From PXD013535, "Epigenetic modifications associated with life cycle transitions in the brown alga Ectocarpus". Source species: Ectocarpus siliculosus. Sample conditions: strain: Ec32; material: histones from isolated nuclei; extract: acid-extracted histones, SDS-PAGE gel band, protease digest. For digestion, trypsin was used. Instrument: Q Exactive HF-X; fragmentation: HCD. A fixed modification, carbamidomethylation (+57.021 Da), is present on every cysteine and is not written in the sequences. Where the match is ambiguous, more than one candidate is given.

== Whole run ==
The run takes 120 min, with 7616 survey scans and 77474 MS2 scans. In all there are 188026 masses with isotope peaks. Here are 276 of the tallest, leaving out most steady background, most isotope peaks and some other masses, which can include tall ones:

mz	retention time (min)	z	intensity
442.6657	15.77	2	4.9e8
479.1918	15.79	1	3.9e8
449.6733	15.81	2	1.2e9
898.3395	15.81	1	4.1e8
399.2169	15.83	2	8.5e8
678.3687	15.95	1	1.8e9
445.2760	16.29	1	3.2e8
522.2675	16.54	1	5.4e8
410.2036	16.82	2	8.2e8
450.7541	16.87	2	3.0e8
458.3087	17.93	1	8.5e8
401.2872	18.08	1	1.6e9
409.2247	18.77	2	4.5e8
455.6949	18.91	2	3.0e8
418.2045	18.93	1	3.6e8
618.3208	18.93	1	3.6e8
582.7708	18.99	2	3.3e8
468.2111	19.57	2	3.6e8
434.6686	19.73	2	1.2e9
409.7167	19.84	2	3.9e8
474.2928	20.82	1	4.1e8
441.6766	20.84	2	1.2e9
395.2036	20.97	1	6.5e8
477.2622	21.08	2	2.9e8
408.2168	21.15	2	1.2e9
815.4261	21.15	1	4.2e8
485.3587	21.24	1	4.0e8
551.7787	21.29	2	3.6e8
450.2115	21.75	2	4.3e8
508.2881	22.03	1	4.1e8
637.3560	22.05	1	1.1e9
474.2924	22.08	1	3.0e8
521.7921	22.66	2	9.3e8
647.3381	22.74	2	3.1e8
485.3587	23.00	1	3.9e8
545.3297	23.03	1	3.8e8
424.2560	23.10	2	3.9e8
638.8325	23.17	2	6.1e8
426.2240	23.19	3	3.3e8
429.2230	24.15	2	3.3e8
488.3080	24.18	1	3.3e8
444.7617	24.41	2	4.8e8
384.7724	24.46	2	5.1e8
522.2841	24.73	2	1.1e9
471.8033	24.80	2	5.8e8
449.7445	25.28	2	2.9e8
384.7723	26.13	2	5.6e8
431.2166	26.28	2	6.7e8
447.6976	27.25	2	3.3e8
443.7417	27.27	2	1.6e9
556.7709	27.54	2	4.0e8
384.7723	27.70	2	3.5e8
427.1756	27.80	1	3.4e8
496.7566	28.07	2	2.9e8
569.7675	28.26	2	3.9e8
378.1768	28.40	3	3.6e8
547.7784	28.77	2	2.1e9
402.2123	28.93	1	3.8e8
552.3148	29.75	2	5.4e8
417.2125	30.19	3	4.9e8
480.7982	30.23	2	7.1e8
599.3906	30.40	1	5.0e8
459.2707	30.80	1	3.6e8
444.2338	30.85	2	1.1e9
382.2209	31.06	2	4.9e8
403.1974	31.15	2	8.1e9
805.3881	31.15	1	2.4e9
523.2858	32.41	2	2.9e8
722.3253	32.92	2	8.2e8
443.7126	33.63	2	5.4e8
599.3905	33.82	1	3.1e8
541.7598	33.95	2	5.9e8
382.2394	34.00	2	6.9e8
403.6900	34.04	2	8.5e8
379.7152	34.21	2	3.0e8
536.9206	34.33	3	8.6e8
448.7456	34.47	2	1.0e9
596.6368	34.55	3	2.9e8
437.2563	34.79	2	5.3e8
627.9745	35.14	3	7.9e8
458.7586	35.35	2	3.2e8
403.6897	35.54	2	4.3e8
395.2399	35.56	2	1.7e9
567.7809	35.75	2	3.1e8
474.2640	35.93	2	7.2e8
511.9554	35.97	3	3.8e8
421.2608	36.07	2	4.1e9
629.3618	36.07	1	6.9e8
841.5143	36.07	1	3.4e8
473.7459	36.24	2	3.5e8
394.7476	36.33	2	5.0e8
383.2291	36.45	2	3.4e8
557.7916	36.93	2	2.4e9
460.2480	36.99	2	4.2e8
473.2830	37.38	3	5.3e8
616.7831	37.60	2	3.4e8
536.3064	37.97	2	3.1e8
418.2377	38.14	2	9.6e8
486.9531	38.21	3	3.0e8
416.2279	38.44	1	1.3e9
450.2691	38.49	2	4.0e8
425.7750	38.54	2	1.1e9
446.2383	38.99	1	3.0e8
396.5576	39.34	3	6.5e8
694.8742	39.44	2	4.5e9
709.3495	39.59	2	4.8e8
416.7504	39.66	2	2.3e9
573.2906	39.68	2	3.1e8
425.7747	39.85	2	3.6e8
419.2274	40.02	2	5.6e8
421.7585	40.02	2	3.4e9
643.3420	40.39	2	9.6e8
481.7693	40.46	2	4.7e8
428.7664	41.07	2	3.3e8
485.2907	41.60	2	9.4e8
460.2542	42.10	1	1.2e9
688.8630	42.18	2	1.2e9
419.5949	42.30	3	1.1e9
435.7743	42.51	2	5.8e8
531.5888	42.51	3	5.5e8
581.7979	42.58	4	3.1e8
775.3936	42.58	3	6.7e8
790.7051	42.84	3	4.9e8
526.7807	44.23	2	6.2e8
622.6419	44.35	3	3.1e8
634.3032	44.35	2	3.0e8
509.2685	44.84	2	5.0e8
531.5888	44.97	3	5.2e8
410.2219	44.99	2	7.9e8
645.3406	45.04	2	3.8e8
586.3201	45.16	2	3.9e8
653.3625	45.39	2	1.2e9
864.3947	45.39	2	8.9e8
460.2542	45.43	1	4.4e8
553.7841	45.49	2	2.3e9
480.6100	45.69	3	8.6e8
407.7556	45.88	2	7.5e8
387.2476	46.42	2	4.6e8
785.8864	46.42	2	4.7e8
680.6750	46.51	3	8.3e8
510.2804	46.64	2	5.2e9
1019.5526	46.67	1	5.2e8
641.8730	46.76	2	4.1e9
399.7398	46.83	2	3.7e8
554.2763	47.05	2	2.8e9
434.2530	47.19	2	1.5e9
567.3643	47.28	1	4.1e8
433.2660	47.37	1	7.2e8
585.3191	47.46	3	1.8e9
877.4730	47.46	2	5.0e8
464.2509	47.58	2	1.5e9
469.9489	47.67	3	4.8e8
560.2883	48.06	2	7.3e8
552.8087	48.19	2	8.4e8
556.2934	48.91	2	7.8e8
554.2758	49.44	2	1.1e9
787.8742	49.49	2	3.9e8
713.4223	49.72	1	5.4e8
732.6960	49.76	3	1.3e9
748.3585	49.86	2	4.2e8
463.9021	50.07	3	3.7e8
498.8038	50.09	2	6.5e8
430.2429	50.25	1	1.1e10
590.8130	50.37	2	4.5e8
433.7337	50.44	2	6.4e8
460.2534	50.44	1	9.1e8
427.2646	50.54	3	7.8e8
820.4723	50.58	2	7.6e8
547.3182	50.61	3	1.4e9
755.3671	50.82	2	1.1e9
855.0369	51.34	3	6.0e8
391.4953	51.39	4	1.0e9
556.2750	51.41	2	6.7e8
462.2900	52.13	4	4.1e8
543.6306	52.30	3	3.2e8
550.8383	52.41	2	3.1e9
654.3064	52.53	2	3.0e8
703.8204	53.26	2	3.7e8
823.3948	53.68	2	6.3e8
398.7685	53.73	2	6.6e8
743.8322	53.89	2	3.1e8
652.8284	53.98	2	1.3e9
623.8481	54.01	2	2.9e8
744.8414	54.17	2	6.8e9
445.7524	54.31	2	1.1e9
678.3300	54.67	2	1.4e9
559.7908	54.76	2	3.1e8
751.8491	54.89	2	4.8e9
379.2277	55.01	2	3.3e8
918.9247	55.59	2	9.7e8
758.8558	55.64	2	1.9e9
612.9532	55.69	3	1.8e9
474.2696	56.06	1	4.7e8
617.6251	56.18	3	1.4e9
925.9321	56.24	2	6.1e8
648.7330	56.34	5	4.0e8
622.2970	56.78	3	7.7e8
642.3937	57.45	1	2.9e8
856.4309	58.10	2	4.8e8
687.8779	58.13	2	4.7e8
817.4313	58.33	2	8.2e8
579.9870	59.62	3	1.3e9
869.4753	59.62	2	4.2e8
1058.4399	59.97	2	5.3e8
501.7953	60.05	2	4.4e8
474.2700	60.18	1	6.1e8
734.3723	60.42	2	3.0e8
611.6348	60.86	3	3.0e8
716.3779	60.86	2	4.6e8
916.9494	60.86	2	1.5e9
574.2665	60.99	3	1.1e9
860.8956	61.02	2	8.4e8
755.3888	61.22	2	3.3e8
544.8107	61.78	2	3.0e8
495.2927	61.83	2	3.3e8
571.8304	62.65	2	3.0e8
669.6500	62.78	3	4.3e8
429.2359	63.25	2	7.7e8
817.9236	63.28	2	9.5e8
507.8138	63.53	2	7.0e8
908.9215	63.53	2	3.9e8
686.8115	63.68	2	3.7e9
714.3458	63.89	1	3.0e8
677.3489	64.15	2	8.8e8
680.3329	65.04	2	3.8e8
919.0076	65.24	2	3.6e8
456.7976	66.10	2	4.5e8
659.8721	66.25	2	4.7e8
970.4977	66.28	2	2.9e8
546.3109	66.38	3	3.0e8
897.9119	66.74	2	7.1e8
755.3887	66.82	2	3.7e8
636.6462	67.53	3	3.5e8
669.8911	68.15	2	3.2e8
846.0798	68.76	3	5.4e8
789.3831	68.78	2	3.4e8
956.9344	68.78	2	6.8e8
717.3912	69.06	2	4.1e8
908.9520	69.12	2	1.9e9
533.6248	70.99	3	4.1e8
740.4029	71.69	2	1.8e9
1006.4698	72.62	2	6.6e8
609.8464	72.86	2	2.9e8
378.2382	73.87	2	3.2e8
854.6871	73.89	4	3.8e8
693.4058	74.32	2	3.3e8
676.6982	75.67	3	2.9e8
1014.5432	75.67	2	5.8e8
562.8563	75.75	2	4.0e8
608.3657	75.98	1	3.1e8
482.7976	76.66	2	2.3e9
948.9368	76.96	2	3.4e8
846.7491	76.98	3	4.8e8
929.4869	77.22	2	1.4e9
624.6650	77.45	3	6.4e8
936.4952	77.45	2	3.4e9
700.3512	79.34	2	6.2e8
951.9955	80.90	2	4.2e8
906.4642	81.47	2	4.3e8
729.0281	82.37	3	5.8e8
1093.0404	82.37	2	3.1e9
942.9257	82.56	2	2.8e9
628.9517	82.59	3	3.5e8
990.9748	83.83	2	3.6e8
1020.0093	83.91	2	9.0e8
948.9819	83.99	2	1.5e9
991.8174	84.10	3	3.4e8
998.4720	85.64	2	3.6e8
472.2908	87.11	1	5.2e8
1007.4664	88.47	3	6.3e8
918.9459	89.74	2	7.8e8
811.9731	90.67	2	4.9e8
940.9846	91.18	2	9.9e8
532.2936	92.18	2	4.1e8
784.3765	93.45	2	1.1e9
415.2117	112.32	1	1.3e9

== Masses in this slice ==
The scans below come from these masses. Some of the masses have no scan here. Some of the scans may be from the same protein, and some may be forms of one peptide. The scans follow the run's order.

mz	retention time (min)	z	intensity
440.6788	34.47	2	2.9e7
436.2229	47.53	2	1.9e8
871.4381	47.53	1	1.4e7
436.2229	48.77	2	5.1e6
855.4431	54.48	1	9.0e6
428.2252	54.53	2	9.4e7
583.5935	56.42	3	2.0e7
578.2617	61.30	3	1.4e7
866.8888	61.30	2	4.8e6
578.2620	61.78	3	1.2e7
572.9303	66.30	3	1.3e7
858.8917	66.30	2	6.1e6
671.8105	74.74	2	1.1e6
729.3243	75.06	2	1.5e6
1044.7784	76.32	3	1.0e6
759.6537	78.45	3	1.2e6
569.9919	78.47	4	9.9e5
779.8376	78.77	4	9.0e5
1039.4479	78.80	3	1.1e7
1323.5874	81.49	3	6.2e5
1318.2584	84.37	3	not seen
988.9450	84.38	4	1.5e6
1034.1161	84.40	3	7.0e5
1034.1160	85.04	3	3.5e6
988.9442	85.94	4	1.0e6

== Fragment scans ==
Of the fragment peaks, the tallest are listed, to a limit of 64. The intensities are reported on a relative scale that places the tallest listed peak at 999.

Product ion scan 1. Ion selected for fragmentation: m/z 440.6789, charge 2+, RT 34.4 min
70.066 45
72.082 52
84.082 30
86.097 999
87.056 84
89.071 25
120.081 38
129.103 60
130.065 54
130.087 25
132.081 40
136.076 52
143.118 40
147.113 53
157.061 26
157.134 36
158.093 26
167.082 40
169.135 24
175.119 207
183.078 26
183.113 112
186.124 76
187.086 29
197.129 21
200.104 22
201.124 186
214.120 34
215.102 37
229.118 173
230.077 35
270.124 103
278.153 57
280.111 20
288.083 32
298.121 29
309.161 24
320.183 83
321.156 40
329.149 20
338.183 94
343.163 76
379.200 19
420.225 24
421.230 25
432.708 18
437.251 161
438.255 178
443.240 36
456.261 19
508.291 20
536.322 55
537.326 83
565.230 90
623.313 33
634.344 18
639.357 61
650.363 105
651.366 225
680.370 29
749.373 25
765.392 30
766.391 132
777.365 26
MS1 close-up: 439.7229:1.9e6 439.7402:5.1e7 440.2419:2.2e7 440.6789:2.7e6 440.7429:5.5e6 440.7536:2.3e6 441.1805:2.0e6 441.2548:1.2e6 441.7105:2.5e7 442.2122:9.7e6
Candidates:
* EWGDDMK [50%]
Annotation: y5 at 565.230, y1-H2O at 129.103, y2 at 278.153, y1 at 147.113, imm(K-NH3) at 84.082, b2-H2O at 298.121, y1-NH3 at 130.087
Probably mixed in: LDNVVYR/2 at m/z 439.74, with y1 at 175.119, b2 at 229.118, y2 at 338.183, b3 at 343.163, y3 at 437.251, y4 at 536.322, y5 at 650.363, y6 at 765.392

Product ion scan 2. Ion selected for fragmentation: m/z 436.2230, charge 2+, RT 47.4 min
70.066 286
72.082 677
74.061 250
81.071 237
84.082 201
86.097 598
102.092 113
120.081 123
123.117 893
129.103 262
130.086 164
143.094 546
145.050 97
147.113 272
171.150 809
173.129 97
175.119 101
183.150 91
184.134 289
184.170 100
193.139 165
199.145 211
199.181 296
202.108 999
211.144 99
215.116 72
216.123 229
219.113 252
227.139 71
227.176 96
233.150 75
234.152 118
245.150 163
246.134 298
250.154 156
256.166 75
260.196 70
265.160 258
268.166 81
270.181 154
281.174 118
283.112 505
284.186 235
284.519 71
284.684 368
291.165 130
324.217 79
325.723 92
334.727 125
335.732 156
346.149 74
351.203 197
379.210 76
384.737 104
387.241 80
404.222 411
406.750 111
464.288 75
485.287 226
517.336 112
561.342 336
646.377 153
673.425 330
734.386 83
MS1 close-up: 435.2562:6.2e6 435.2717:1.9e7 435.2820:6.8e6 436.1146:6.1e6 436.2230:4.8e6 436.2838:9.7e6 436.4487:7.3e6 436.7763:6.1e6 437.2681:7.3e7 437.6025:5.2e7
Candidates:
* M(ox)YPLGFK [99%]
Annotation: imm(L/I) at 86.097, a2 at 283.112, prec-CH4SO(2+) at 404.222, y5 at 561.342, imm(P) at 70.066, y1 at 147.113, y1-H2O at 129.103, imm(K-NH3) at 84.082, y3 at 351.203, y1-NH3 at 130.086, imm(F) at 120.081, y5(2+) at 281.174, y4 at 464.288

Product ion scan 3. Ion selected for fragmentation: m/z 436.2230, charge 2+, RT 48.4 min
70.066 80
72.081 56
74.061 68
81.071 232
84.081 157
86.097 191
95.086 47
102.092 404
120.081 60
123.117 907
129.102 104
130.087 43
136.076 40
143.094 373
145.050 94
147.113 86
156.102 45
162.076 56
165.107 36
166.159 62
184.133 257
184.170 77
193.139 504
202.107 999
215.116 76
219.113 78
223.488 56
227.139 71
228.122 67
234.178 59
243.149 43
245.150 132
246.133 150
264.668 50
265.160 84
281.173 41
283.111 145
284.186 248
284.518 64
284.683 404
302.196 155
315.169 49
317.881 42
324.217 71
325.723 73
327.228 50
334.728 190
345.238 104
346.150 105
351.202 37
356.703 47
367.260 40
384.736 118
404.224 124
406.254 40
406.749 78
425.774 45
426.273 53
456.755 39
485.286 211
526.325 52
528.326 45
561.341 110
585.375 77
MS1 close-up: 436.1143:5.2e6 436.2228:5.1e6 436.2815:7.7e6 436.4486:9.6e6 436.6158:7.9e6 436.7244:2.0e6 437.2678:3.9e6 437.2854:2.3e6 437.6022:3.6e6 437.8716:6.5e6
The same precursor as scan 2. Shared peaks include scan 2's y1, y3, y5 and y5(2+).
Candidates:
* M(ox)YPLGFK [90%]
Annotation: imm(L/I) at 86.097, imm(K-NH3) at 84.081, a2 at 283.111, prec-CH4SO(2+) at 404.224, y5 at 561.341, y1-H2O at 129.102, y1 at 147.113, imm(P) at 70.066, imm(F) at 120.081, y1-NH3 at 130.087, y5(2+) at 281.173, imm(Y) at 136.076, y3 at 351.202

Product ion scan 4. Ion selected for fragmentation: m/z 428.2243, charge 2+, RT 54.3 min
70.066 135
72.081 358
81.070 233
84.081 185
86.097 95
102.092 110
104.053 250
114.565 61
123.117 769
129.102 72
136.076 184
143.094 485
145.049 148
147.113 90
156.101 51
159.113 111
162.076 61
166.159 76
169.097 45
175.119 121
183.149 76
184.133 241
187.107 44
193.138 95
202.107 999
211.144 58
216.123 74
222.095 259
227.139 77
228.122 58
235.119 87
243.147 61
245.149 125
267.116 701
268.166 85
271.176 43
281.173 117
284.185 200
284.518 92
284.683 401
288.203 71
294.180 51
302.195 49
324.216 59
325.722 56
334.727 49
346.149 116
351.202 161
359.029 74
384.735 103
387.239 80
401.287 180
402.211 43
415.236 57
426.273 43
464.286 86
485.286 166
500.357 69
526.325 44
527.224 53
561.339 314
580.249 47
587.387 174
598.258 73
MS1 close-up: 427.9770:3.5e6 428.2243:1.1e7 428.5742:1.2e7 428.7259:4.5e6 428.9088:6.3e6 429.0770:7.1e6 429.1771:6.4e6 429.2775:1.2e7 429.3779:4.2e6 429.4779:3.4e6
Relative to scan 2, this peptide measures about 16.00 Da lighter. Recurring here: that scan's y1, y3, y4, y5 and y5(2+).
Candidates:
* MYPLGFK [99%]
Annotation: a2 at 267.116, y5 at 561.339, imm(M) at 104.053, imm(K-NH3) at 84.081, imm(Y) at 136.076, y3 at 351.202, imm(P) at 70.066, y5(2+) at 281.173, imm(L/I) at 86.097, y1 at 147.113, y4 at 464.286, int(PLG) at 268.166, y1-H2O at 129.102, int(PLGF) at 415.236, y2 at 294.180
Probably mixed in: HPEYAVSVLLR/3 at m/z 428.57, with y1 at 175.119, b2 at 235.119, y2 at 288.203, y3 at 401.287, y4 at 500.357, b4 at 527.224, y5 at 587.387, b5 at 598.258

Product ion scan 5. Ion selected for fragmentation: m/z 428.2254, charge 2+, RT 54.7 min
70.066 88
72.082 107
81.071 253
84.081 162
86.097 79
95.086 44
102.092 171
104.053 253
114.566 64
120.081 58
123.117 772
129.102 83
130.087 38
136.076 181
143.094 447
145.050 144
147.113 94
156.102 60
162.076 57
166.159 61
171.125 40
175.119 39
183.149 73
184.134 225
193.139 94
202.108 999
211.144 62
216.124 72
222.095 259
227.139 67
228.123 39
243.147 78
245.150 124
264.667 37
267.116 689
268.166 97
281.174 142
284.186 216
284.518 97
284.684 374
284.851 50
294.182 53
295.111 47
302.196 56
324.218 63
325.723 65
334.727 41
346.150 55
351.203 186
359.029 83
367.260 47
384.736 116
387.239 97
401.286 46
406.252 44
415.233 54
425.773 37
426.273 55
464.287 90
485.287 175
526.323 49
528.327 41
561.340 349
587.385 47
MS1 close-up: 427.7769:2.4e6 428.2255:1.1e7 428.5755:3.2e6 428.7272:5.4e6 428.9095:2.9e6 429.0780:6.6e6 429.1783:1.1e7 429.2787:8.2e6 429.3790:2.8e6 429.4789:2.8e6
The same precursor as scan 4 and at about the same time. Shared peaks include that scan's y1, y2, y3, y4, y5 and y5(2+).
Candidates:
* MYPLGFK [99%]
Annotation: a2 at 267.116, y5 at 561.340, imm(M) at 104.053, y3 at 351.203, imm(Y) at 136.076, imm(K-NH3) at 84.081, y5(2+) at 281.174, int(PLG) at 268.166, y1 at 147.113, y4 at 464.287, imm(P) at 70.066, y1-H2O at 129.102, imm(L/I) at 86.097, imm(F) at 120.081, int(PLGF) at 415.233, y2 at 294.182, b2 at 295.111, y1-NH3 at 130.087

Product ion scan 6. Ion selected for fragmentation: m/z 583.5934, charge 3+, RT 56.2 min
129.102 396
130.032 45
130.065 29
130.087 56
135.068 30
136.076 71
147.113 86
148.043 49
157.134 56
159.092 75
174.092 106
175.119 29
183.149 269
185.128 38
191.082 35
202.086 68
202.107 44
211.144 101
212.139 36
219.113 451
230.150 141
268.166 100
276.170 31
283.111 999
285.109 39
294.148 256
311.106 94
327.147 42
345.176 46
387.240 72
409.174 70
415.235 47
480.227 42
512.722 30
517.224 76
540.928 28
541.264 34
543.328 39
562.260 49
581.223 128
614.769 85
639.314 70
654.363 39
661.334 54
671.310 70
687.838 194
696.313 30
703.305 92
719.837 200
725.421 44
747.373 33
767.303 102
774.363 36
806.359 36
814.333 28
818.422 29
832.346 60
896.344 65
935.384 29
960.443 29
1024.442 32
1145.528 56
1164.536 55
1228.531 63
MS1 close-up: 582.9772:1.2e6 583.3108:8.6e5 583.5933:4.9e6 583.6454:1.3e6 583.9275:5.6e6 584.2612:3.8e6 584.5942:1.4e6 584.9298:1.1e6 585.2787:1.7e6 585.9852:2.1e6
Compared with scan 2, the neutral mass is about 877.33 Da heavier. Shared peaks include scan 2's y1. Moved by the same mass, divided by the ion's charge: scan 2's y3 to 1228.531 (y10 here), y5(2+) to 719.837 (y12(2+) here).
Candidates:
* M(ox)YPLGFKEWGDDM(ox)K [99%]
Annotation: a2 at 283.111, y1-H2O at 129.102, int(PL-CO) at 183.149, y2 at 294.148, y12(2+) at 719.837, y12-CH4SO(2+) at 687.838, y2-CH4SO at 230.150, y5 at 581.223, y6 at 767.303, int(PL) at 211.144, int(PLG) at 268.166, b2 at 311.106, y6-CH4SO at 703.305, y1 at 147.113, y10(2+) at 614.769, y5-CH4SO at 517.224, imm(W) at 159.092, imm(Y) at 136.076, y11(2+) at 671.310, y11-CH4SO(2+) at 639.314, y3 at 409.174, y7 at 896.344, y10 at 1228.531, y7-CH4SO at 832.346, y1-NH3 at 130.087, y10-CH4SO at 1164.536, b6-CH4SO at 661.334, prec-CH4SO(3+) at 562.260, int(PLGF) at 415.235, y3-CH4SO at 345.176, y12(3+) at 480.227, int(PLGFK) at 543.328, y8 at 1024.442, int(FK) at 276.170, y8(2+) at 512.722, y8-CH4SO at 960.443

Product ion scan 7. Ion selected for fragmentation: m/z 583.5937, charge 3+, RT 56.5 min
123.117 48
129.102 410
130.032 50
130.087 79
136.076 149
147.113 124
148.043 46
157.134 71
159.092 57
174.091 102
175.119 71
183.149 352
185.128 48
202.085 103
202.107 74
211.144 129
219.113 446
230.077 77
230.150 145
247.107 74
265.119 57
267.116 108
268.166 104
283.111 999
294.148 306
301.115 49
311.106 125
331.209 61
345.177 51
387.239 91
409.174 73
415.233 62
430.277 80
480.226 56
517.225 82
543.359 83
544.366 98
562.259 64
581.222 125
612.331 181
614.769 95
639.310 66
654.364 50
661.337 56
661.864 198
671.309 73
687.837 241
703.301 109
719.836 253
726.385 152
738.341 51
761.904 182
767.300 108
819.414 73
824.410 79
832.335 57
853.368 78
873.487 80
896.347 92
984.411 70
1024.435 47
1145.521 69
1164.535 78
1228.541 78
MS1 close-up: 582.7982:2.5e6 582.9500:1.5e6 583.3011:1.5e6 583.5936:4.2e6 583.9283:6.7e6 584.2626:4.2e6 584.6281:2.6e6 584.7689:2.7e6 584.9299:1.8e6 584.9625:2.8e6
Same precursor as scan 6 and at about the same time. Shared peaks include scan 6's y6, y7, y8, y10, y10(2+), y11(2+), y12(2+) and y12(3+).
Candidates:
* M(ox)YPLGFKEWGDDM(ox)K [99%]
Annotation: a2 at 283.111, y1-H2O at 129.102, y2 at 294.148, y12(2+) at 719.836, y12-CH4SO(2+) at 687.837, imm(Y) at 136.076, y2-CH4SO at 230.150, y5 at 581.222, b2 at 311.106, y1 at 147.113, y6-CH4SO at 703.301, y6 at 767.300, int(PLG) at 268.166, y10(2+) at 614.769, y7 at 896.347, y5-CH4SO at 517.225, y1-NH3 at 130.087, y10 at 1228.541, y10-CH4SO at 1164.535, b2-CH4SO at 247.107, y11(2+) at 671.309, y3 at 409.174, y11-CH4SO(2+) at 639.310, prec-CH4SO(3+) at 562.259, int(PLGF) at 415.233, imm(W) at 159.092, y12(3+) at 480.226, b6-CH4SO at 661.337, y3-CH4SO at 345.177, y8 at 1024.435

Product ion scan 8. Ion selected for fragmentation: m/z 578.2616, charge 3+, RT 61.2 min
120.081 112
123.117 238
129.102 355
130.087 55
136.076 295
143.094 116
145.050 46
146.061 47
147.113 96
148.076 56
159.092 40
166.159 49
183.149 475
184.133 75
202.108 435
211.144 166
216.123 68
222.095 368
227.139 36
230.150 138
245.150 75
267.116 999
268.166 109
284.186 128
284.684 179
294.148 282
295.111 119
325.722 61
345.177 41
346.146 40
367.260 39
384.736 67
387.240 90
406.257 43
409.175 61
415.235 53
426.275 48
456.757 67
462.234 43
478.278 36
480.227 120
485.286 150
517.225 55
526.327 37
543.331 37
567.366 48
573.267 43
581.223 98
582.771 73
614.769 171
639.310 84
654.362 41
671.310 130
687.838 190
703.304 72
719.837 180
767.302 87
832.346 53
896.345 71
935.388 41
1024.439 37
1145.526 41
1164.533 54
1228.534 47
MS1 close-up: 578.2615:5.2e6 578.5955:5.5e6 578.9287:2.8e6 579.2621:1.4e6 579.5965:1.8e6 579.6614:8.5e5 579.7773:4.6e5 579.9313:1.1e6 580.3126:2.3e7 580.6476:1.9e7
Compared with scan 6, the neutral mass is about 16.00 Da lighter. The peaks in common include scan 6's y6, y7, y8, y10, y10(2+), y11(2+), y12(2+) and y12(3+). Moved by the same mass: scan 6's b2 to 295.111.
Candidates:
* MYPLGFKEWGDDM(ox)K [99%]
Annotation: a2 at 267.116, y1-H2O at 129.102, imm(Y) at 136.076, y2 at 294.148, y12-CH4SO(2+) at 687.838, y12(2+) at 719.837, y10(2+) at 614.769, y2-CH4SO at 230.150, y11(2+) at 671.310, y12(3+) at 480.227, b2 at 295.111, imm(F) at 120.081, int(PLG) at 268.166, y5 at 581.223, y1 at 147.113, y6 at 767.302, y11-CH4SO(2+) at 639.310, y10-CH4SO(2+) at 582.771, y6-CH4SO at 703.304, y7 at 896.345, y3 at 409.175, y5-CH4SO at 517.225, y1-NH3 at 130.087, y10-CH4SO at 1164.533, int(PLGF) at 415.235, y7-CH4SO at 832.346, y10 at 1228.534, int(GFKE) at 462.234, y3-CH4SO at 345.177, imm(W) at 159.092, y8 at 1024.439, int(PLGFK) at 543.331

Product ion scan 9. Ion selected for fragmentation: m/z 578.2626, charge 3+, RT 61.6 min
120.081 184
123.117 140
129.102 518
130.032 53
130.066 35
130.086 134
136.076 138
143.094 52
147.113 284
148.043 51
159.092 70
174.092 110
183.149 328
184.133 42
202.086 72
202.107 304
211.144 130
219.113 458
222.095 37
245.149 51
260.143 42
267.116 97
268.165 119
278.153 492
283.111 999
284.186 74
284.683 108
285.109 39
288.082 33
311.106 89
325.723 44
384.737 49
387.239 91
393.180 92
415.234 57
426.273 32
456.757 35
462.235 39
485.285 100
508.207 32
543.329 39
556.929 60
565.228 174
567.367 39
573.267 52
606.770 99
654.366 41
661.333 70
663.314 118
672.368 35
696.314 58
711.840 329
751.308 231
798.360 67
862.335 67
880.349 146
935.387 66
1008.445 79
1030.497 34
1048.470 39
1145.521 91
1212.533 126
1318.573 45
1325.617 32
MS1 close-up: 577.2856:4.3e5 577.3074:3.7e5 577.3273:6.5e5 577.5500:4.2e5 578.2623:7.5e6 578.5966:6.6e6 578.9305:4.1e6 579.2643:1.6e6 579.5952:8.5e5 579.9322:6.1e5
Compared with scan 6, the neutral mass is about 15.99 Da lighter. Shared peaks include that scan's b2 and y1. Shifted by that mass: that scan's y2 to 278.153, y3 to 393.180, y5 to 565.228, y6 to 751.308, y7 to 880.349.
Candidates:
* M(ox)YPLGFKEWGDDMK [99%]
Annotation: a2 at 283.111, y1-H2O at 129.102, y2 at 278.153, y12(2+) at 711.840, int(PL-CO) at 183.149, y1 at 147.113, y6 at 751.308, imm(F) at 120.081, y5 at 565.228, y7 at 880.349, imm(Y) at 136.076, y1-NH3 at 130.086, int(PL) at 211.144, y10 at 1212.533, int(PLG) at 268.165, y11(2+) at 663.314, y10(2+) at 606.770, y3 at 393.180, b2 at 311.106, y8 at 1008.445, imm(W) at 159.092, b6-CH4SO at 661.333, y7-H2O at 862.335, prec-CH4SO(3+) at 556.929, int(PLGF) at 415.234, y2-H2O at 260.143, int(GFKE) at 462.235, int(PLGFK) at 543.329, int(PLGFKE) at 672.368, int(GDD) at 288.082, y4 at 508.207, y11 at 1325.617

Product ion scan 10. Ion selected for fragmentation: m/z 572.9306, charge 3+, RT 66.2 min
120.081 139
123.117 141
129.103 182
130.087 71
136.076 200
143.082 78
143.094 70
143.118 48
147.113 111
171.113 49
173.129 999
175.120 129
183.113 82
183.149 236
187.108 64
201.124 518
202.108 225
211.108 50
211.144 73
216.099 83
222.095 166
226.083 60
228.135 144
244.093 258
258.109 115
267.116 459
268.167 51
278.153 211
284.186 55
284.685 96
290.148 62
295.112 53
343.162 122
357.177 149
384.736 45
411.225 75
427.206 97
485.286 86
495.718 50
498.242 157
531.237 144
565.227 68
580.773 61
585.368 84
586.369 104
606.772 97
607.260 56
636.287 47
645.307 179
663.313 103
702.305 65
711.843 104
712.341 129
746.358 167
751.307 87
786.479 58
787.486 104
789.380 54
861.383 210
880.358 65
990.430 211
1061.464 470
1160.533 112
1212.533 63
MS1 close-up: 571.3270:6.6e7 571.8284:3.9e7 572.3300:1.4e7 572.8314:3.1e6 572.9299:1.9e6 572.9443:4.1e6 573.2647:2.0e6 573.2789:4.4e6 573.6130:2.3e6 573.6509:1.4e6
Relative to scan 8, the neutral mass is about 15.99 Da lighter. Shared peaks include scan 8's b2 and y1. Moved by the same mass: that scan's y2 to 278.153, y5 to 565.227, y6 to 751.307, y7 to 880.358, y10 to 1212.533.
Candidates:
* MYPLGFKEWGDDMK [99%]
Annotation: a2 at 267.116, y2 at 278.153, y8-H2O at 990.430, imm(Y) at 136.076, y1-H2O at 129.103, imm(F) at 120.081, y12(2+) 13C at 712.341, y1 at 147.113, y12(2+) at 711.843, y11(2+) at 663.313, y10(2+) at 606.772, y6 at 751.307, y1-NH3 at 130.087, y5 at 565.227, y7 at 880.358, y10 at 1212.533, b2 at 295.112, int(PLG) at 268.167, y8-H2O(2+) at 495.718
Probably mixed in: SLLNEVAEDTFAHDR/3 at m/z 572.94, with y1 at 175.120, b2 at 201.124, y2 at 290.148, y3 at 427.206, y4 at 498.242, y5 at 645.307, y6 at 746.358, y7 at 861.383, y9 at 1061.464, y10 at 1160.533

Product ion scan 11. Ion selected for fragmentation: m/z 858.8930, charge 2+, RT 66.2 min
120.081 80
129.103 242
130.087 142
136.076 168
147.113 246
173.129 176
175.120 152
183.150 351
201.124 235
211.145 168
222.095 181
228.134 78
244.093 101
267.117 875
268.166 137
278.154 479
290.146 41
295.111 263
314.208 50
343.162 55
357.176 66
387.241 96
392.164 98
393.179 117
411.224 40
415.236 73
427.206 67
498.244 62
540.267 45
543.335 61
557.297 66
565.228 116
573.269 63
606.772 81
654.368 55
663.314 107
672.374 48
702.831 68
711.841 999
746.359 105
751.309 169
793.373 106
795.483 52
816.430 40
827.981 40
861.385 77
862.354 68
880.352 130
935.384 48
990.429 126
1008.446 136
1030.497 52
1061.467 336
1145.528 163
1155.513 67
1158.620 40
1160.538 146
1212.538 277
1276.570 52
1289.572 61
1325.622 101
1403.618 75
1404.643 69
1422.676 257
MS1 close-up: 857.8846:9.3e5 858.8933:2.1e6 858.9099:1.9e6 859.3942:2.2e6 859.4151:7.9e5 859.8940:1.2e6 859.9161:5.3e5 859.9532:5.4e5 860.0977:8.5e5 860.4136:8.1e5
Same neutral mass as scan 10, at another charge and at about the same time. The peaks in common include scan 10's y2, y5, y6, y7, y10, y10(2+), y11(2+) and y12(2+).
Candidates:
* MYPLGFKEWGDDMK [99%]
Annotation: y12(2+) at 711.841, a2 at 267.117, y2 at 278.154, int(PL-CO) at 183.150, y10 at 1212.538, b2 at 295.111, y12 at 1422.676, y1 at 147.113, y1-H2O at 129.103, y6 at 751.309, imm(Y) at 136.076, int(PL) at 211.145, y1-NH3 at 130.087, int(PLG) at 268.166, y8 at 1008.446, y7 at 880.352, y8-H2O at 990.429, y3 at 393.179, y5 at 565.228, y11(2+) at 663.314, y13(2+) at 793.373, y11 at 1325.622, b3 at 392.164, y10(2+) at 606.772, imm(F) at 120.081, int(PLGF) at 415.236, y12-H2O(2+) at 702.831, y9 at 1155.513, int(PLGFKE) at 672.374
Probably mixed in: SLLNEVAEDTFAHDR/2 at m/z 858.91, with y1 at 175.120, b2 at 201.124, y2 at 290.146, b3 at 314.208, y3 at 427.206, y4 at 498.244, b5 at 557.297, y6 at 746.359, y7 at 861.385, y9 at 1061.467, y10 at 1160.538, y11 at 1289.572, y12 at 1403.618

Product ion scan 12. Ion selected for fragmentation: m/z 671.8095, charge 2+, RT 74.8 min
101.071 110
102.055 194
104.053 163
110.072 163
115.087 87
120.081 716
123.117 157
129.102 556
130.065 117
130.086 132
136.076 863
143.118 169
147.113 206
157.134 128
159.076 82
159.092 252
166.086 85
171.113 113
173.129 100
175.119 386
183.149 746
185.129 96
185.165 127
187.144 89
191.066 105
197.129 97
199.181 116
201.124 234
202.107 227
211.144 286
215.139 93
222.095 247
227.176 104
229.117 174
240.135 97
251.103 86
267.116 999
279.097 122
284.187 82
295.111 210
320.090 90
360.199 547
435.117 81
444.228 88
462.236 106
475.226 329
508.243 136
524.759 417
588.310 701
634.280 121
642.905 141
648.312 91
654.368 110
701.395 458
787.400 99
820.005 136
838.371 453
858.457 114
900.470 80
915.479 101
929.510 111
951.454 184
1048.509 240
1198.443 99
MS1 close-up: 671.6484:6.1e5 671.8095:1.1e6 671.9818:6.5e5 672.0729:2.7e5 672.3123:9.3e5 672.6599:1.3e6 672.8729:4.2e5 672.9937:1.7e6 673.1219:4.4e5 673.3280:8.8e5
Relative to scan 10, the neutral mass is about 374.17 Da lighter. The peaks in common include scan 10's b2. Moved by the same mass, divided by the ion's charge: that scan's y5 to 191.066 (y2 here), y10 to 838.371 (y7 here), y12(2+) to 524.759 (y9(2+) here).
Candidates:
* MYPLGFKEWGD [99%]
Annotation: a2 at 267.116, imm(Y) at 136.076, imm(F) at 120.081, y7 at 838.371, y9(2+) at 524.759, b8-NH3(2+) at 475.226, imm(W) at 159.092, y9 at 1048.509, b2 at 295.111, imm(E) at 102.055, y8 at 951.454, imm(M) at 104.053, y5 at 634.280, int(GFKE) at 462.236, y2 at 191.066

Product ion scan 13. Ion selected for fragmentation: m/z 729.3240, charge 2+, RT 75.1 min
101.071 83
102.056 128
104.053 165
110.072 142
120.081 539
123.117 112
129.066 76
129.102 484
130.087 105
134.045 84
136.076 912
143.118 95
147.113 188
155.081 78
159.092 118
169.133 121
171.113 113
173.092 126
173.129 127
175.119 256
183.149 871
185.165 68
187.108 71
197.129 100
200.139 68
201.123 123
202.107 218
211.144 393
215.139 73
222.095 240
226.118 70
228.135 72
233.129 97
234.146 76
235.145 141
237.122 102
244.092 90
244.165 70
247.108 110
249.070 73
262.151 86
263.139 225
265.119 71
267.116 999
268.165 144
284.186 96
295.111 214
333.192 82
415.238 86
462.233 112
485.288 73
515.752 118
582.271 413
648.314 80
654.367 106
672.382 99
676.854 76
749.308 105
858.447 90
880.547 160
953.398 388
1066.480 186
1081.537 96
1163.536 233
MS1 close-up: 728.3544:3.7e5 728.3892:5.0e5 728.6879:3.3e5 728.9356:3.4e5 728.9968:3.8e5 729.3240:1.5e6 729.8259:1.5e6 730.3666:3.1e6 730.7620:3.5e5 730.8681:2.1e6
Compared with scan 12, this peptide measures about 115.03 Da heavier. The peaks in common include scan 12's b2. Moved by the same mass, divided by the ion's charge: that scan's y5 to 749.308 (y6 here), y7 to 953.398 (y8 here), y8 to 1066.480 (y9 here), y9 to 1163.536 (y10 here), y9(2+) to 582.271 (y10(2+) here).
Candidates:
* MYPLGFKEWGDD [99%]
Annotation: a2 at 267.116, imm(Y) at 136.076, imm(F) at 120.081, y10(2+) at 582.271, y8 at 953.398, y10 at 1163.536, b2 at 295.111, y9 at 1066.480, imm(M) at 104.053, int(PLG) at 268.165, imm(E) at 102.056, imm(W) at 159.092, int(GFKE) at 462.233, y6 at 749.308, y1 at 134.045, int(GFK) at 333.192, y2 at 249.070

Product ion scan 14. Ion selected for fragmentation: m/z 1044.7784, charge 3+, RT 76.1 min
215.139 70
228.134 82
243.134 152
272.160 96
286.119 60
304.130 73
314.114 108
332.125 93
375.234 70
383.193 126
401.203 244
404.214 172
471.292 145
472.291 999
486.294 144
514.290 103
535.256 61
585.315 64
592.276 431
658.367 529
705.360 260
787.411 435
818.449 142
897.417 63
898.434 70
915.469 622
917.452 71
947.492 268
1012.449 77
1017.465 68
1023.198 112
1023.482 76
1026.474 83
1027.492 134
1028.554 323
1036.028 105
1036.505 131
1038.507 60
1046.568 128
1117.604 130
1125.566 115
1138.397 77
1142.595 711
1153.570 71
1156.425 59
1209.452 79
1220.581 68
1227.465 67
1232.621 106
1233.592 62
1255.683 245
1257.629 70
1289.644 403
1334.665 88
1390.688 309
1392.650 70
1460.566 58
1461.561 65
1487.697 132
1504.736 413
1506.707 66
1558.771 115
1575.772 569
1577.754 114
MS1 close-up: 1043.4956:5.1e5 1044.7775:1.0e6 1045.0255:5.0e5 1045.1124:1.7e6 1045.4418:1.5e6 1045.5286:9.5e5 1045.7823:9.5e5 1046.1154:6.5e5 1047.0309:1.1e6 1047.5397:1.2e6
Candidates:
* EW(diox)GDDMKFDASDEDGM(ox)INLQEWPTVR [20%]
* EWGDDM(diox)KFDASDEDGM(ox)INLQEWPTVR [20%]
Positional isomers that this scan does not fully resolve.
Annotation (top candidate): y4 at 472.291, y9 at 1142.595, y7 at 915.469, y5 at 658.367, y6 at 787.411, y8 at 1028.554, y10 at 1255.683, y9-NH3 at 1125.566, y4-NH3(2+) at 228.134, b10-H2O at 1209.452, y3 at 375.234, y7-NH3 at 898.434, b10 at 1227.465, b9 at 1156.425

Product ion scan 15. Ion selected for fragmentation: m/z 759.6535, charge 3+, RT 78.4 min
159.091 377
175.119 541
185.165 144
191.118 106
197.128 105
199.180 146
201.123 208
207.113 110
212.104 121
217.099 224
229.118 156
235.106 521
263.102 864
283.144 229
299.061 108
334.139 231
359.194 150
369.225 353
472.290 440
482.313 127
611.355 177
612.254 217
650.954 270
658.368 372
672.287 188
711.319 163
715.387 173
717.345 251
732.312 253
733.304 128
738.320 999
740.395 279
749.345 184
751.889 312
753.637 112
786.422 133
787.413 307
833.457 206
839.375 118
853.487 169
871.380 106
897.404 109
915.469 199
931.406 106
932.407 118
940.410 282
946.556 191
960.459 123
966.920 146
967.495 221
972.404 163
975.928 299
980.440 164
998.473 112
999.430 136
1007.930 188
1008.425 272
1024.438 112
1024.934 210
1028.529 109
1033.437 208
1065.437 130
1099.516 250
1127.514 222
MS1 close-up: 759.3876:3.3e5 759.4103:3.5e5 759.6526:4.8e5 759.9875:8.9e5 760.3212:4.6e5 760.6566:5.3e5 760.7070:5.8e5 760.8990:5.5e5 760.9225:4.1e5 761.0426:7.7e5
Candidates:
* FDASDEDGM(ox)INLQEWPTVR with a calcium ion in place of two protons (+37.947 Da) (unlocalised) [90%]
Annotation: prec-CH4SO(3+) at 738.320, b2 at 263.102, y1 at 175.119, a2 at 235.106, y4 at 472.290, imm(W) at 159.091, y5 at 658.368, y6 at 787.413, y17-CH4SO(2+) at 975.928, y16-CH4SO(2+) at 940.410, y17(2+) 13C at 1008.425, b3 at 334.139, y18-CH4SO(2+) at 1033.437, y7 at 915.469, y17(2+) at 1007.930, y17(3+) at 672.287, y16(2+) at 972.404, y18(2+) at 1065.437, y14(2+) at 871.380

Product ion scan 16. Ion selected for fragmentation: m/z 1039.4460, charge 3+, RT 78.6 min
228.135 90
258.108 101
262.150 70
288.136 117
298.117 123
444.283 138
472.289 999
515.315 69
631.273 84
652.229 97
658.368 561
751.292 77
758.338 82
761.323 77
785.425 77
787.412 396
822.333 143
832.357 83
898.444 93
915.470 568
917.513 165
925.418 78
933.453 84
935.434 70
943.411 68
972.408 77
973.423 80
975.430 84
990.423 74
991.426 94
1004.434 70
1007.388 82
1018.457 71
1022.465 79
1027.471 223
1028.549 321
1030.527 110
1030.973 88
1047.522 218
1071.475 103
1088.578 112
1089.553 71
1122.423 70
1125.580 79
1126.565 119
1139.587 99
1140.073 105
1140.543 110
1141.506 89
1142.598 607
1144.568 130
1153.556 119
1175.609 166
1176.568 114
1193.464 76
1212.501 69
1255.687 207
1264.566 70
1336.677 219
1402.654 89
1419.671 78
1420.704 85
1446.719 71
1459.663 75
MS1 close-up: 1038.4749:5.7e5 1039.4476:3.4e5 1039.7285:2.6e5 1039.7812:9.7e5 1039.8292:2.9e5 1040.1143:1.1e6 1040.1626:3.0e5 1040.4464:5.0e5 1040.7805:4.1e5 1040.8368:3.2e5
Against scan 15, the neutral mass is about 839.38 Da heavier. The peaks in common include that scan's y4, y5, y6 and y7.
Candidates:
* EWGDDM(ox)KFDASDEDGM(ox)INLQEWPTVR [90%]
Annotation: y4 at 472.289, y9 at 1142.598, y7 at 915.470, y5 at 658.368, y6 at 787.412, y8 at 1028.549, y10 at 1255.687, b2-H2O at 298.117, a2 at 288.136, int(QE) at 258.108, y7-NH3 at 898.444, y4-NH3(2+) at 228.135, b8-H2O at 1007.388, y9-NH3 at 1125.580, b10-H2O at 1193.464, b9-H2O at 1122.423

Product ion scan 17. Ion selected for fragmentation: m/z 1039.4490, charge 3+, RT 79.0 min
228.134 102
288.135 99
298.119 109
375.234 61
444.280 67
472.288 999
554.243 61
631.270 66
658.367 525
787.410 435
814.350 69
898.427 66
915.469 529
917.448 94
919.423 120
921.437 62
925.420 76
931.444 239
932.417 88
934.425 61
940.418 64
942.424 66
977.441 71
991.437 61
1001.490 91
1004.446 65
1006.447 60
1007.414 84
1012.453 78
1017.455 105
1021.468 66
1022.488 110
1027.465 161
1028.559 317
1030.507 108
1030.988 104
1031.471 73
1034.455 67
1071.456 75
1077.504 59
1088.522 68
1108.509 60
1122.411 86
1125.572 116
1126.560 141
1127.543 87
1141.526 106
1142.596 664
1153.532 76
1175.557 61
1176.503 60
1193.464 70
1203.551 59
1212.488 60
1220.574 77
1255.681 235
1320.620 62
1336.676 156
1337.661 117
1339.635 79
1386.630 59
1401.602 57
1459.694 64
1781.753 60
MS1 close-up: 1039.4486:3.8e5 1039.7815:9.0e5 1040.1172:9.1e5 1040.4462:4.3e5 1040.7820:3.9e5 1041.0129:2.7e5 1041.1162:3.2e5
Same precursor as scan 16 and at about the same time. Recurring here: scan 16's y4, y5, y6, y7, y8, y9 and y10.
Candidates:
* EWGDDM(ox)KFDASDEDGM(ox)INLQEWPTVR [90%]
Annotation: y4 at 472.288, y9 at 1142.596, y7 at 915.469, y5 at 658.367, y6 at 787.410, y8 at 1028.559, y10 at 1255.681, y9-NH3 at 1125.572, b2-H2O at 298.119, y4-NH3(2+) at 228.134, a2 at 288.135, b9-H2O at 1122.411, b10-H2O at 1193.464, y3 at 375.234

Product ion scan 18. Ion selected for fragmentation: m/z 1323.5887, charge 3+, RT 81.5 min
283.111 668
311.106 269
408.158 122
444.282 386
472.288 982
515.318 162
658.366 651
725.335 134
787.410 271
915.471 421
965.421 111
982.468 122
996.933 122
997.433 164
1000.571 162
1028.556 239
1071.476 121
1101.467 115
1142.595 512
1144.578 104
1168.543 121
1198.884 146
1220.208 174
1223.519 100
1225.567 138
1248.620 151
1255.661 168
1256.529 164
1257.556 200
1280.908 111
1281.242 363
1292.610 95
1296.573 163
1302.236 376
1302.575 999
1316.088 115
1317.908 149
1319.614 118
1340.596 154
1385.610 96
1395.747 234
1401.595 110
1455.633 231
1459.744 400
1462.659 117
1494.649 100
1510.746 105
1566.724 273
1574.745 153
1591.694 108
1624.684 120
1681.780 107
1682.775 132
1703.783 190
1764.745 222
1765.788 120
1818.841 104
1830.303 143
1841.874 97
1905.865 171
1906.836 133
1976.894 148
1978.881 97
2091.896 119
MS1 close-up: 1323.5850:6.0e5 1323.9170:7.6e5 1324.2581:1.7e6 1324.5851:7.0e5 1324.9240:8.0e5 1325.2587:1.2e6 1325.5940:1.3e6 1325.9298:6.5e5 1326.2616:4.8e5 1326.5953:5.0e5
Candidates:
* M(ox)YPLGFKEWGDDMKFDASDEDGM(diox)INLQEWPTVR [45%]
* M(ox)YPLGFKEWGDDM(diox)KFDASDEDGMINLQEWPTVR [35%]
Positional isomers that this scan does not fully resolve.
Annotation (top candidate): y4 at 472.288, a2 at 283.111, y5 at 658.366, y9 at 1142.595, y7 at 915.471, y6 at 787.410, b2 at 311.106, y8 at 1028.556, b12 at 1455.633, y21(2+) at 1257.556, y10 at 1255.661, y17(2+) 13C at 997.433, b11 at 1340.596, prec-NH3(3+) at 1317.908, b16 at 1976.894, b10 at 1225.567, b6 at 725.335, b3 at 408.158, y17(2+) at 996.933, b8 at 982.468, b9 at 1168.543, b27(2+) at 1591.694

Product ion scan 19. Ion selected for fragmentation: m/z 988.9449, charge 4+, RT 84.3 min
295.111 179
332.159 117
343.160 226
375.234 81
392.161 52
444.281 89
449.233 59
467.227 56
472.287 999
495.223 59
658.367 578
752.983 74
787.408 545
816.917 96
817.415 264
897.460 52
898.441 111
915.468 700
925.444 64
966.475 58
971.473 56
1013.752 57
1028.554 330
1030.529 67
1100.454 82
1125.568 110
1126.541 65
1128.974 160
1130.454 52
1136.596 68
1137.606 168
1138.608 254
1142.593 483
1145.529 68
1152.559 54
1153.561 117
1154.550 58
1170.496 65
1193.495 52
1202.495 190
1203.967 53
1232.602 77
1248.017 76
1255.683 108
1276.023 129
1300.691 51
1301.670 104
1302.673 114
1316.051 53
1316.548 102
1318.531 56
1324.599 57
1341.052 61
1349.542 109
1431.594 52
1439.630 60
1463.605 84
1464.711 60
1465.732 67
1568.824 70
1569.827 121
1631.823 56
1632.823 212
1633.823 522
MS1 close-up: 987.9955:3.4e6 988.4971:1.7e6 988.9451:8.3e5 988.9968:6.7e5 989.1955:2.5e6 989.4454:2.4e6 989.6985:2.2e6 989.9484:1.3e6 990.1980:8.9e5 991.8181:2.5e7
Compared with scan 17, the neutral mass is about 836.43 Da heavier. Shared peaks include scan 17's y3, y4, y5, y6, y7, y8, y9 and y10.
Candidates:
* MYPLGFKEWGDDM(ox)KFDASDEDGM(ox)INLQEWPTVR [90%]
Annotation: y4 at 472.287, y7 at 915.468, y5 at 658.367, y6 at 787.408, y9 at 1142.593, y8 at 1028.554, b2 at 295.111, b22(2+) at 1276.023, y7-NH3 at 898.441, y9-NH3 at 1125.568, b23(2+) at 1349.542, y10 at 1255.683, y3 at 375.234, b12 at 1439.630, y7-H2O(2+) at 449.233, b8 at 966.475, b11 at 1324.599, b9 at 1152.559, y7-H2O at 897.460, b3 at 392.161

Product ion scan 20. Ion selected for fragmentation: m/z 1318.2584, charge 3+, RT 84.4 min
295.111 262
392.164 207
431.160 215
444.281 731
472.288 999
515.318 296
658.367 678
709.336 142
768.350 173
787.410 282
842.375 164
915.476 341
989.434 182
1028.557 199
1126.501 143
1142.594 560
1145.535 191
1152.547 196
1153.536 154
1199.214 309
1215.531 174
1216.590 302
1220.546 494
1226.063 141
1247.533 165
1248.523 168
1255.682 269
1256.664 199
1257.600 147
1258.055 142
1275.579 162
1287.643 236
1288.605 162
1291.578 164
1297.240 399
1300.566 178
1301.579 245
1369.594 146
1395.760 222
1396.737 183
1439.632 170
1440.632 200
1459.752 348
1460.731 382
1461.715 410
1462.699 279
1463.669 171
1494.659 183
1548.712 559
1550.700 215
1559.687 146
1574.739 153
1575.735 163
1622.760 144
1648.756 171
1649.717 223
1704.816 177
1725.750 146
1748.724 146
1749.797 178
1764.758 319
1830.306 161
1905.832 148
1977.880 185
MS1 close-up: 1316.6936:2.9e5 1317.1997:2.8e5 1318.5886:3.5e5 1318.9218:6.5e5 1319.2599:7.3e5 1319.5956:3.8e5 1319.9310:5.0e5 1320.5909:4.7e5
The same neutral mass as scan 19, at another charge and at about the same time. The peaks in common include scan 19's b12, y4, y5, y6, y7, y8, y9 and y10.
Candidates:
* MYPLGFKEWGDDM(ox)KFDASDEDGM(ox)INLQEWPTVR [90%]
Annotation: y4 at 472.288, y5 at 658.367, y9 at 1142.594, y12 at 1459.752, y7 at 915.476, y6 at 787.410, y10 at 1255.682, b2 at 295.111, b3 at 392.164, b12 13C at 1440.632, y8 at 1028.557, b9 at 1152.547, b12 at 1439.632, b21(2+) at 1247.533, b6 at 709.336

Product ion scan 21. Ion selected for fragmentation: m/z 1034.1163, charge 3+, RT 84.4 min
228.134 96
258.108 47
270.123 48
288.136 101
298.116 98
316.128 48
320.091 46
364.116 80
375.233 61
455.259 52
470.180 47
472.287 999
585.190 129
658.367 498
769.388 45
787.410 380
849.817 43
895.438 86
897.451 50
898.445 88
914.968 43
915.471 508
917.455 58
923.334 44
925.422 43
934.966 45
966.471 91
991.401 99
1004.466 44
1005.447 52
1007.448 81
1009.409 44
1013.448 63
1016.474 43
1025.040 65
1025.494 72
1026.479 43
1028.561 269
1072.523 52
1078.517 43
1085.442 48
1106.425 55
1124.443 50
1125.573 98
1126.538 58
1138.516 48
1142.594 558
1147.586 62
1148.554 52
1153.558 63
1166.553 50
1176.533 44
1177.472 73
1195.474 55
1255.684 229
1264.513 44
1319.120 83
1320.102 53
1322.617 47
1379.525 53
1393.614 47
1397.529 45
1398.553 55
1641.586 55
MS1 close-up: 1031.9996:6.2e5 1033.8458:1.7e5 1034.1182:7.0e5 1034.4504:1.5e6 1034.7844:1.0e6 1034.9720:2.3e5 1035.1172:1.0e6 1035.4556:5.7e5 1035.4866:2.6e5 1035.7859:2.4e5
Relative to scan 16, this peptide measures about 15.99 Da lighter. The peaks in common include that scan's y4, y5, y6, y7, y8, y9 and y10.
Candidates:
* EWGDDMKFDASDEDGM(ox)INLQEWPTVR [99%]
Annotation: y4 at 472.287, y9 at 1142.594, y7 at 915.471, y5 at 658.367, y6 at 787.410, y8 at 1028.561, y10 at 1255.684, b5-H2O at 585.190, a2 at 288.136, b8-H2O at 991.401, y9-NH3 at 1125.573, b2-H2O at 298.116, y4-NH3(2+) at 228.134, y7-NH3 at 898.445, b10-H2O at 1177.472, y3 at 375.233, b9-H2O at 1106.425, b10 at 1195.474, b14 at 1641.586, b12-H2O at 1379.525, y4-NH3 at 455.259, b9 at 1124.443, y7-H2O at 897.451, b2 at 316.128, int(QE) at 258.108, int(DGM(ox)) at 320.091, y6-H2O at 769.388, b12 at 1397.529, b8 at 1009.409, b16(2+) at 923.334, b11-H2O at 1264.513, b15(2+) at 849.817

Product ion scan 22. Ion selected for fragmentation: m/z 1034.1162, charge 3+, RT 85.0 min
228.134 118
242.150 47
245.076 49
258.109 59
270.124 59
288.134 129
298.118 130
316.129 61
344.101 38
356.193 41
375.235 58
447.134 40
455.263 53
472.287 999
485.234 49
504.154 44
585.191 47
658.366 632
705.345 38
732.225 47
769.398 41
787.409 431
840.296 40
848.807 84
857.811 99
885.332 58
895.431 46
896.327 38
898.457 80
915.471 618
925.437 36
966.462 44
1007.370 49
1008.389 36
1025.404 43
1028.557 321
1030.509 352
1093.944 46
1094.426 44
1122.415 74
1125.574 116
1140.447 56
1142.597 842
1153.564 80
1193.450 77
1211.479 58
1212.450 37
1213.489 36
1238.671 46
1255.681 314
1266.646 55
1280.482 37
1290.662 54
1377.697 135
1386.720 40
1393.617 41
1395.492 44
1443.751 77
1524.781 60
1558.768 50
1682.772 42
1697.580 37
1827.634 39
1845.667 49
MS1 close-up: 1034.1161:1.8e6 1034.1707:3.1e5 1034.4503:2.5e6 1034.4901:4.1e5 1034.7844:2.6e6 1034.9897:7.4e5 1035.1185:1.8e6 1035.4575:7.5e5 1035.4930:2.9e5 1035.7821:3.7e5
The same precursor as scan 21. A modification may sit on another residue here, which would move the fragments between the two sites. Shared peaks include that scan's y3, y4, y5, y6, y7, y8, y9 and y10.
Candidates:
* EWGDDM(ox)KFDASDEDGMINLQEWPTVR [99%]
Annotation: y4 at 472.287, y9 at 1142.597, y5 at 658.366, y7 at 915.471, y6 at 787.409, y8 at 1028.557, y10 at 1255.681, b2-H2O at 298.118, a2 at 288.134, y4-NH3(2+) at 228.134, y9-NH3 at 1125.574, b15(2+) at 857.811, b15-H2O(2+) at 848.807, y12 at 1443.751, b10-H2O at 1193.450, b9-H2O at 1122.415, b2 at 316.129, int(QE) at 258.109, y3 at 375.235, b10 at 1211.479, y4-NH3 at 455.263, y13 at 1558.768, int(DE) at 245.076, b16 at 1845.667, int(NLQE) at 485.234, int(LQ) at 242.150, b5-H2O at 585.191, b6-H2O at 732.225, b8 at 1025.404, int(NLQ) at 356.193, y6-H2O at 769.398, int(SDED) at 447.134, y11 at 1386.720, b16-H2O at 1827.634, b11-H2O at 1280.482, b15-NH3 at 1697.580, b8-NH3 at 1008.389, b21-NH3(2+) at 1213.489

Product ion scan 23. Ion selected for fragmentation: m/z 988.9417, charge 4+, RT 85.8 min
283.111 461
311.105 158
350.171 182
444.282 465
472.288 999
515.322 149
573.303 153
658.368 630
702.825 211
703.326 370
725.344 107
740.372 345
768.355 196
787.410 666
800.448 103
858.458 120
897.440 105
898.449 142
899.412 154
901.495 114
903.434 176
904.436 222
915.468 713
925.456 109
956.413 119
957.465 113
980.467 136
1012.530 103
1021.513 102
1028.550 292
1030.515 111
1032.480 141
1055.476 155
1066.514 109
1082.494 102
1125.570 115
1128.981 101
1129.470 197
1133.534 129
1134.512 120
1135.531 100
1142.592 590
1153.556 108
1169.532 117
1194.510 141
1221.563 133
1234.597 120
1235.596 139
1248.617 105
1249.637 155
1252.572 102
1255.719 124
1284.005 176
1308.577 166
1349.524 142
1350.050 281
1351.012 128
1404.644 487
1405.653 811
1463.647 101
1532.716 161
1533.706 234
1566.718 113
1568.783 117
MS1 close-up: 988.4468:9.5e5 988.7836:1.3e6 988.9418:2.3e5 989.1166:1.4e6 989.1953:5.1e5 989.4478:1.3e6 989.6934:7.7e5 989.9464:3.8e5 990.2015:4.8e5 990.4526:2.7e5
Same precursor as scan 19, but 2 min later. A modification may sit on another residue here, which would move the fragments between the two sites. The peaks in common include scan 19's b23(2+), y4, y5, y6, y7, y8 and y9.
Candidates:
* M(ox)YPLGFKEWGDDM(ox)KFDASDEDGMINLQEWPTVR [55%]
* M(ox)YPLGFKEWGDDMKFDASDEDGM(ox)INLQEWPTVR [30%]
* MYPLGFKEWGDDM(ox)KFDASDEDGM(ox)INLQEWPTVR [5%]
Positional isomers that this scan does not fully resolve.
Annotation (top candidate): y4 at 472.288, y7 at 915.468, y6 at 787.410, y5 at 658.368, y9 at 1142.592, a2 at 283.111, y8 at 1028.550, b22(2+) at 1284.005, b2 at 311.105, y7-NH3 at 898.449, b23(2+) at 1349.524, y9-NH3 at 1125.570

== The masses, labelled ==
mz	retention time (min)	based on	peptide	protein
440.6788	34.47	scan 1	EWGDDMK (uncertain)	Alkaline phosphatase (D7FLI4), if the peptide is right
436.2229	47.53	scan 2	M(ox)YPLGFK	Alkaline phosphatase (D7FLI4)
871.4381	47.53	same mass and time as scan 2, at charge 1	M(ox)YPLGFK	Alkaline phosphatase (D7FLI4)
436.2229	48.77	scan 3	M(ox)YPLGFK	Alkaline phosphatase (D7FLI4)
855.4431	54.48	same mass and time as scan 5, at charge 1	MYPLGFK	Alkaline phosphatase (D7FLI4)
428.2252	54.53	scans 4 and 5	MYPLGFK	Alkaline phosphatase (D7FLI4)
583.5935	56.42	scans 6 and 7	M(ox)YPLGFKEWGDDM(ox)K	Alkaline phosphatase (D7FLI4)
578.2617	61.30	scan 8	MYPLGFKEWGDDM(ox)K	Alkaline phosphatase (D7FLI4)
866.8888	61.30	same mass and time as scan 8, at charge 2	MYPLGFKEWGDDM(ox)K	Alkaline phosphatase (D7FLI4)
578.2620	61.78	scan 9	M(ox)YPLGFKEWGDDMK	Alkaline phosphatase (D7FLI4)
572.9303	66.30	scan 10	MYPLGFKEWGDDMK	Alkaline phosphatase (D7FLI4)
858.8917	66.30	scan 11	MYPLGFKEWGDDMK	Alkaline phosphatase (D7FLI4)
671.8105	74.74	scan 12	MYPLGFKEWGD	Alkaline phosphatase (D7FLI4)
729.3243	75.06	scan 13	MYPLGFKEWGDD	Alkaline phosphatase (D7FLI4)
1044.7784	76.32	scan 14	EW(diox)GDDMKFDASDEDGM(ox)INLQEWPTVR (only a guess)	Alkaline phosphatase (D7FLI4), if the peptide is right
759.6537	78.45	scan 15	FDASDEDGM(ox)INLQEWPTVR plus a calcium ion in place of two protons (+37.947 Da), site not determined	Alkaline phosphatase (D7FLI4)
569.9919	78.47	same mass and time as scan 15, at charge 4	FDASDEDGM(ox)INLQEWPTVR + a calcium ion in place of two protons (+37.947 Da) (site open)	Alkaline phosphatase (D7FLI4)
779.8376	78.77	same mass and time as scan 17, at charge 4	EWGDDM(ox)KFDASDEDGM(ox)INLQEWPTVR	Alkaline phosphatase (D7FLI4)
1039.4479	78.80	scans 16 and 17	EWGDDM(ox)KFDASDEDGM(ox)INLQEWPTVR	Alkaline phosphatase (D7FLI4)
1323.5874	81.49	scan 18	M(ox)YPLGFKEWGDDMKFDASDEDGM(diox)INLQEWPTVR (only a guess)	Alkaline phosphatase (D7FLI4), if the peptide is right
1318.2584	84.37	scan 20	MYPLGFKEWGDDM(ox)KFDASDEDGM(ox)INLQEWPTVR	Alkaline phosphatase (D7FLI4)
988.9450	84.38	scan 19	MYPLGFKEWGDDM(ox)KFDASDEDGM(ox)INLQEWPTVR	Alkaline phosphatase (D7FLI4)
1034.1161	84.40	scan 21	EWGDDMKFDASDEDGM(ox)INLQEWPTVR	Alkaline phosphatase (D7FLI4)
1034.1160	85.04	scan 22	EWGDDM(ox)KFDASDEDGMINLQEWPTVR	Alkaline phosphatase (D7FLI4)
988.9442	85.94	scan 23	M(ox)YPLGFKEWGDDM(ox)KFDASDEDGMINLQEWPTVR (site uncertain)	Alkaline phosphatase (D7FLI4)

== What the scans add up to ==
- Scans 2, 3, 4, 5, 6, 7, 8, 9, 10, 11, 12, 13, 15, 16, 17, 19, 20, 21, 22 and 23: 7 peptides of Alkaline phosphatase (Esi_0016_0048, D7FLI4). These scans cover residues 239-271 of its 503 residues. Scans 1, 14 and 18 may belong here too.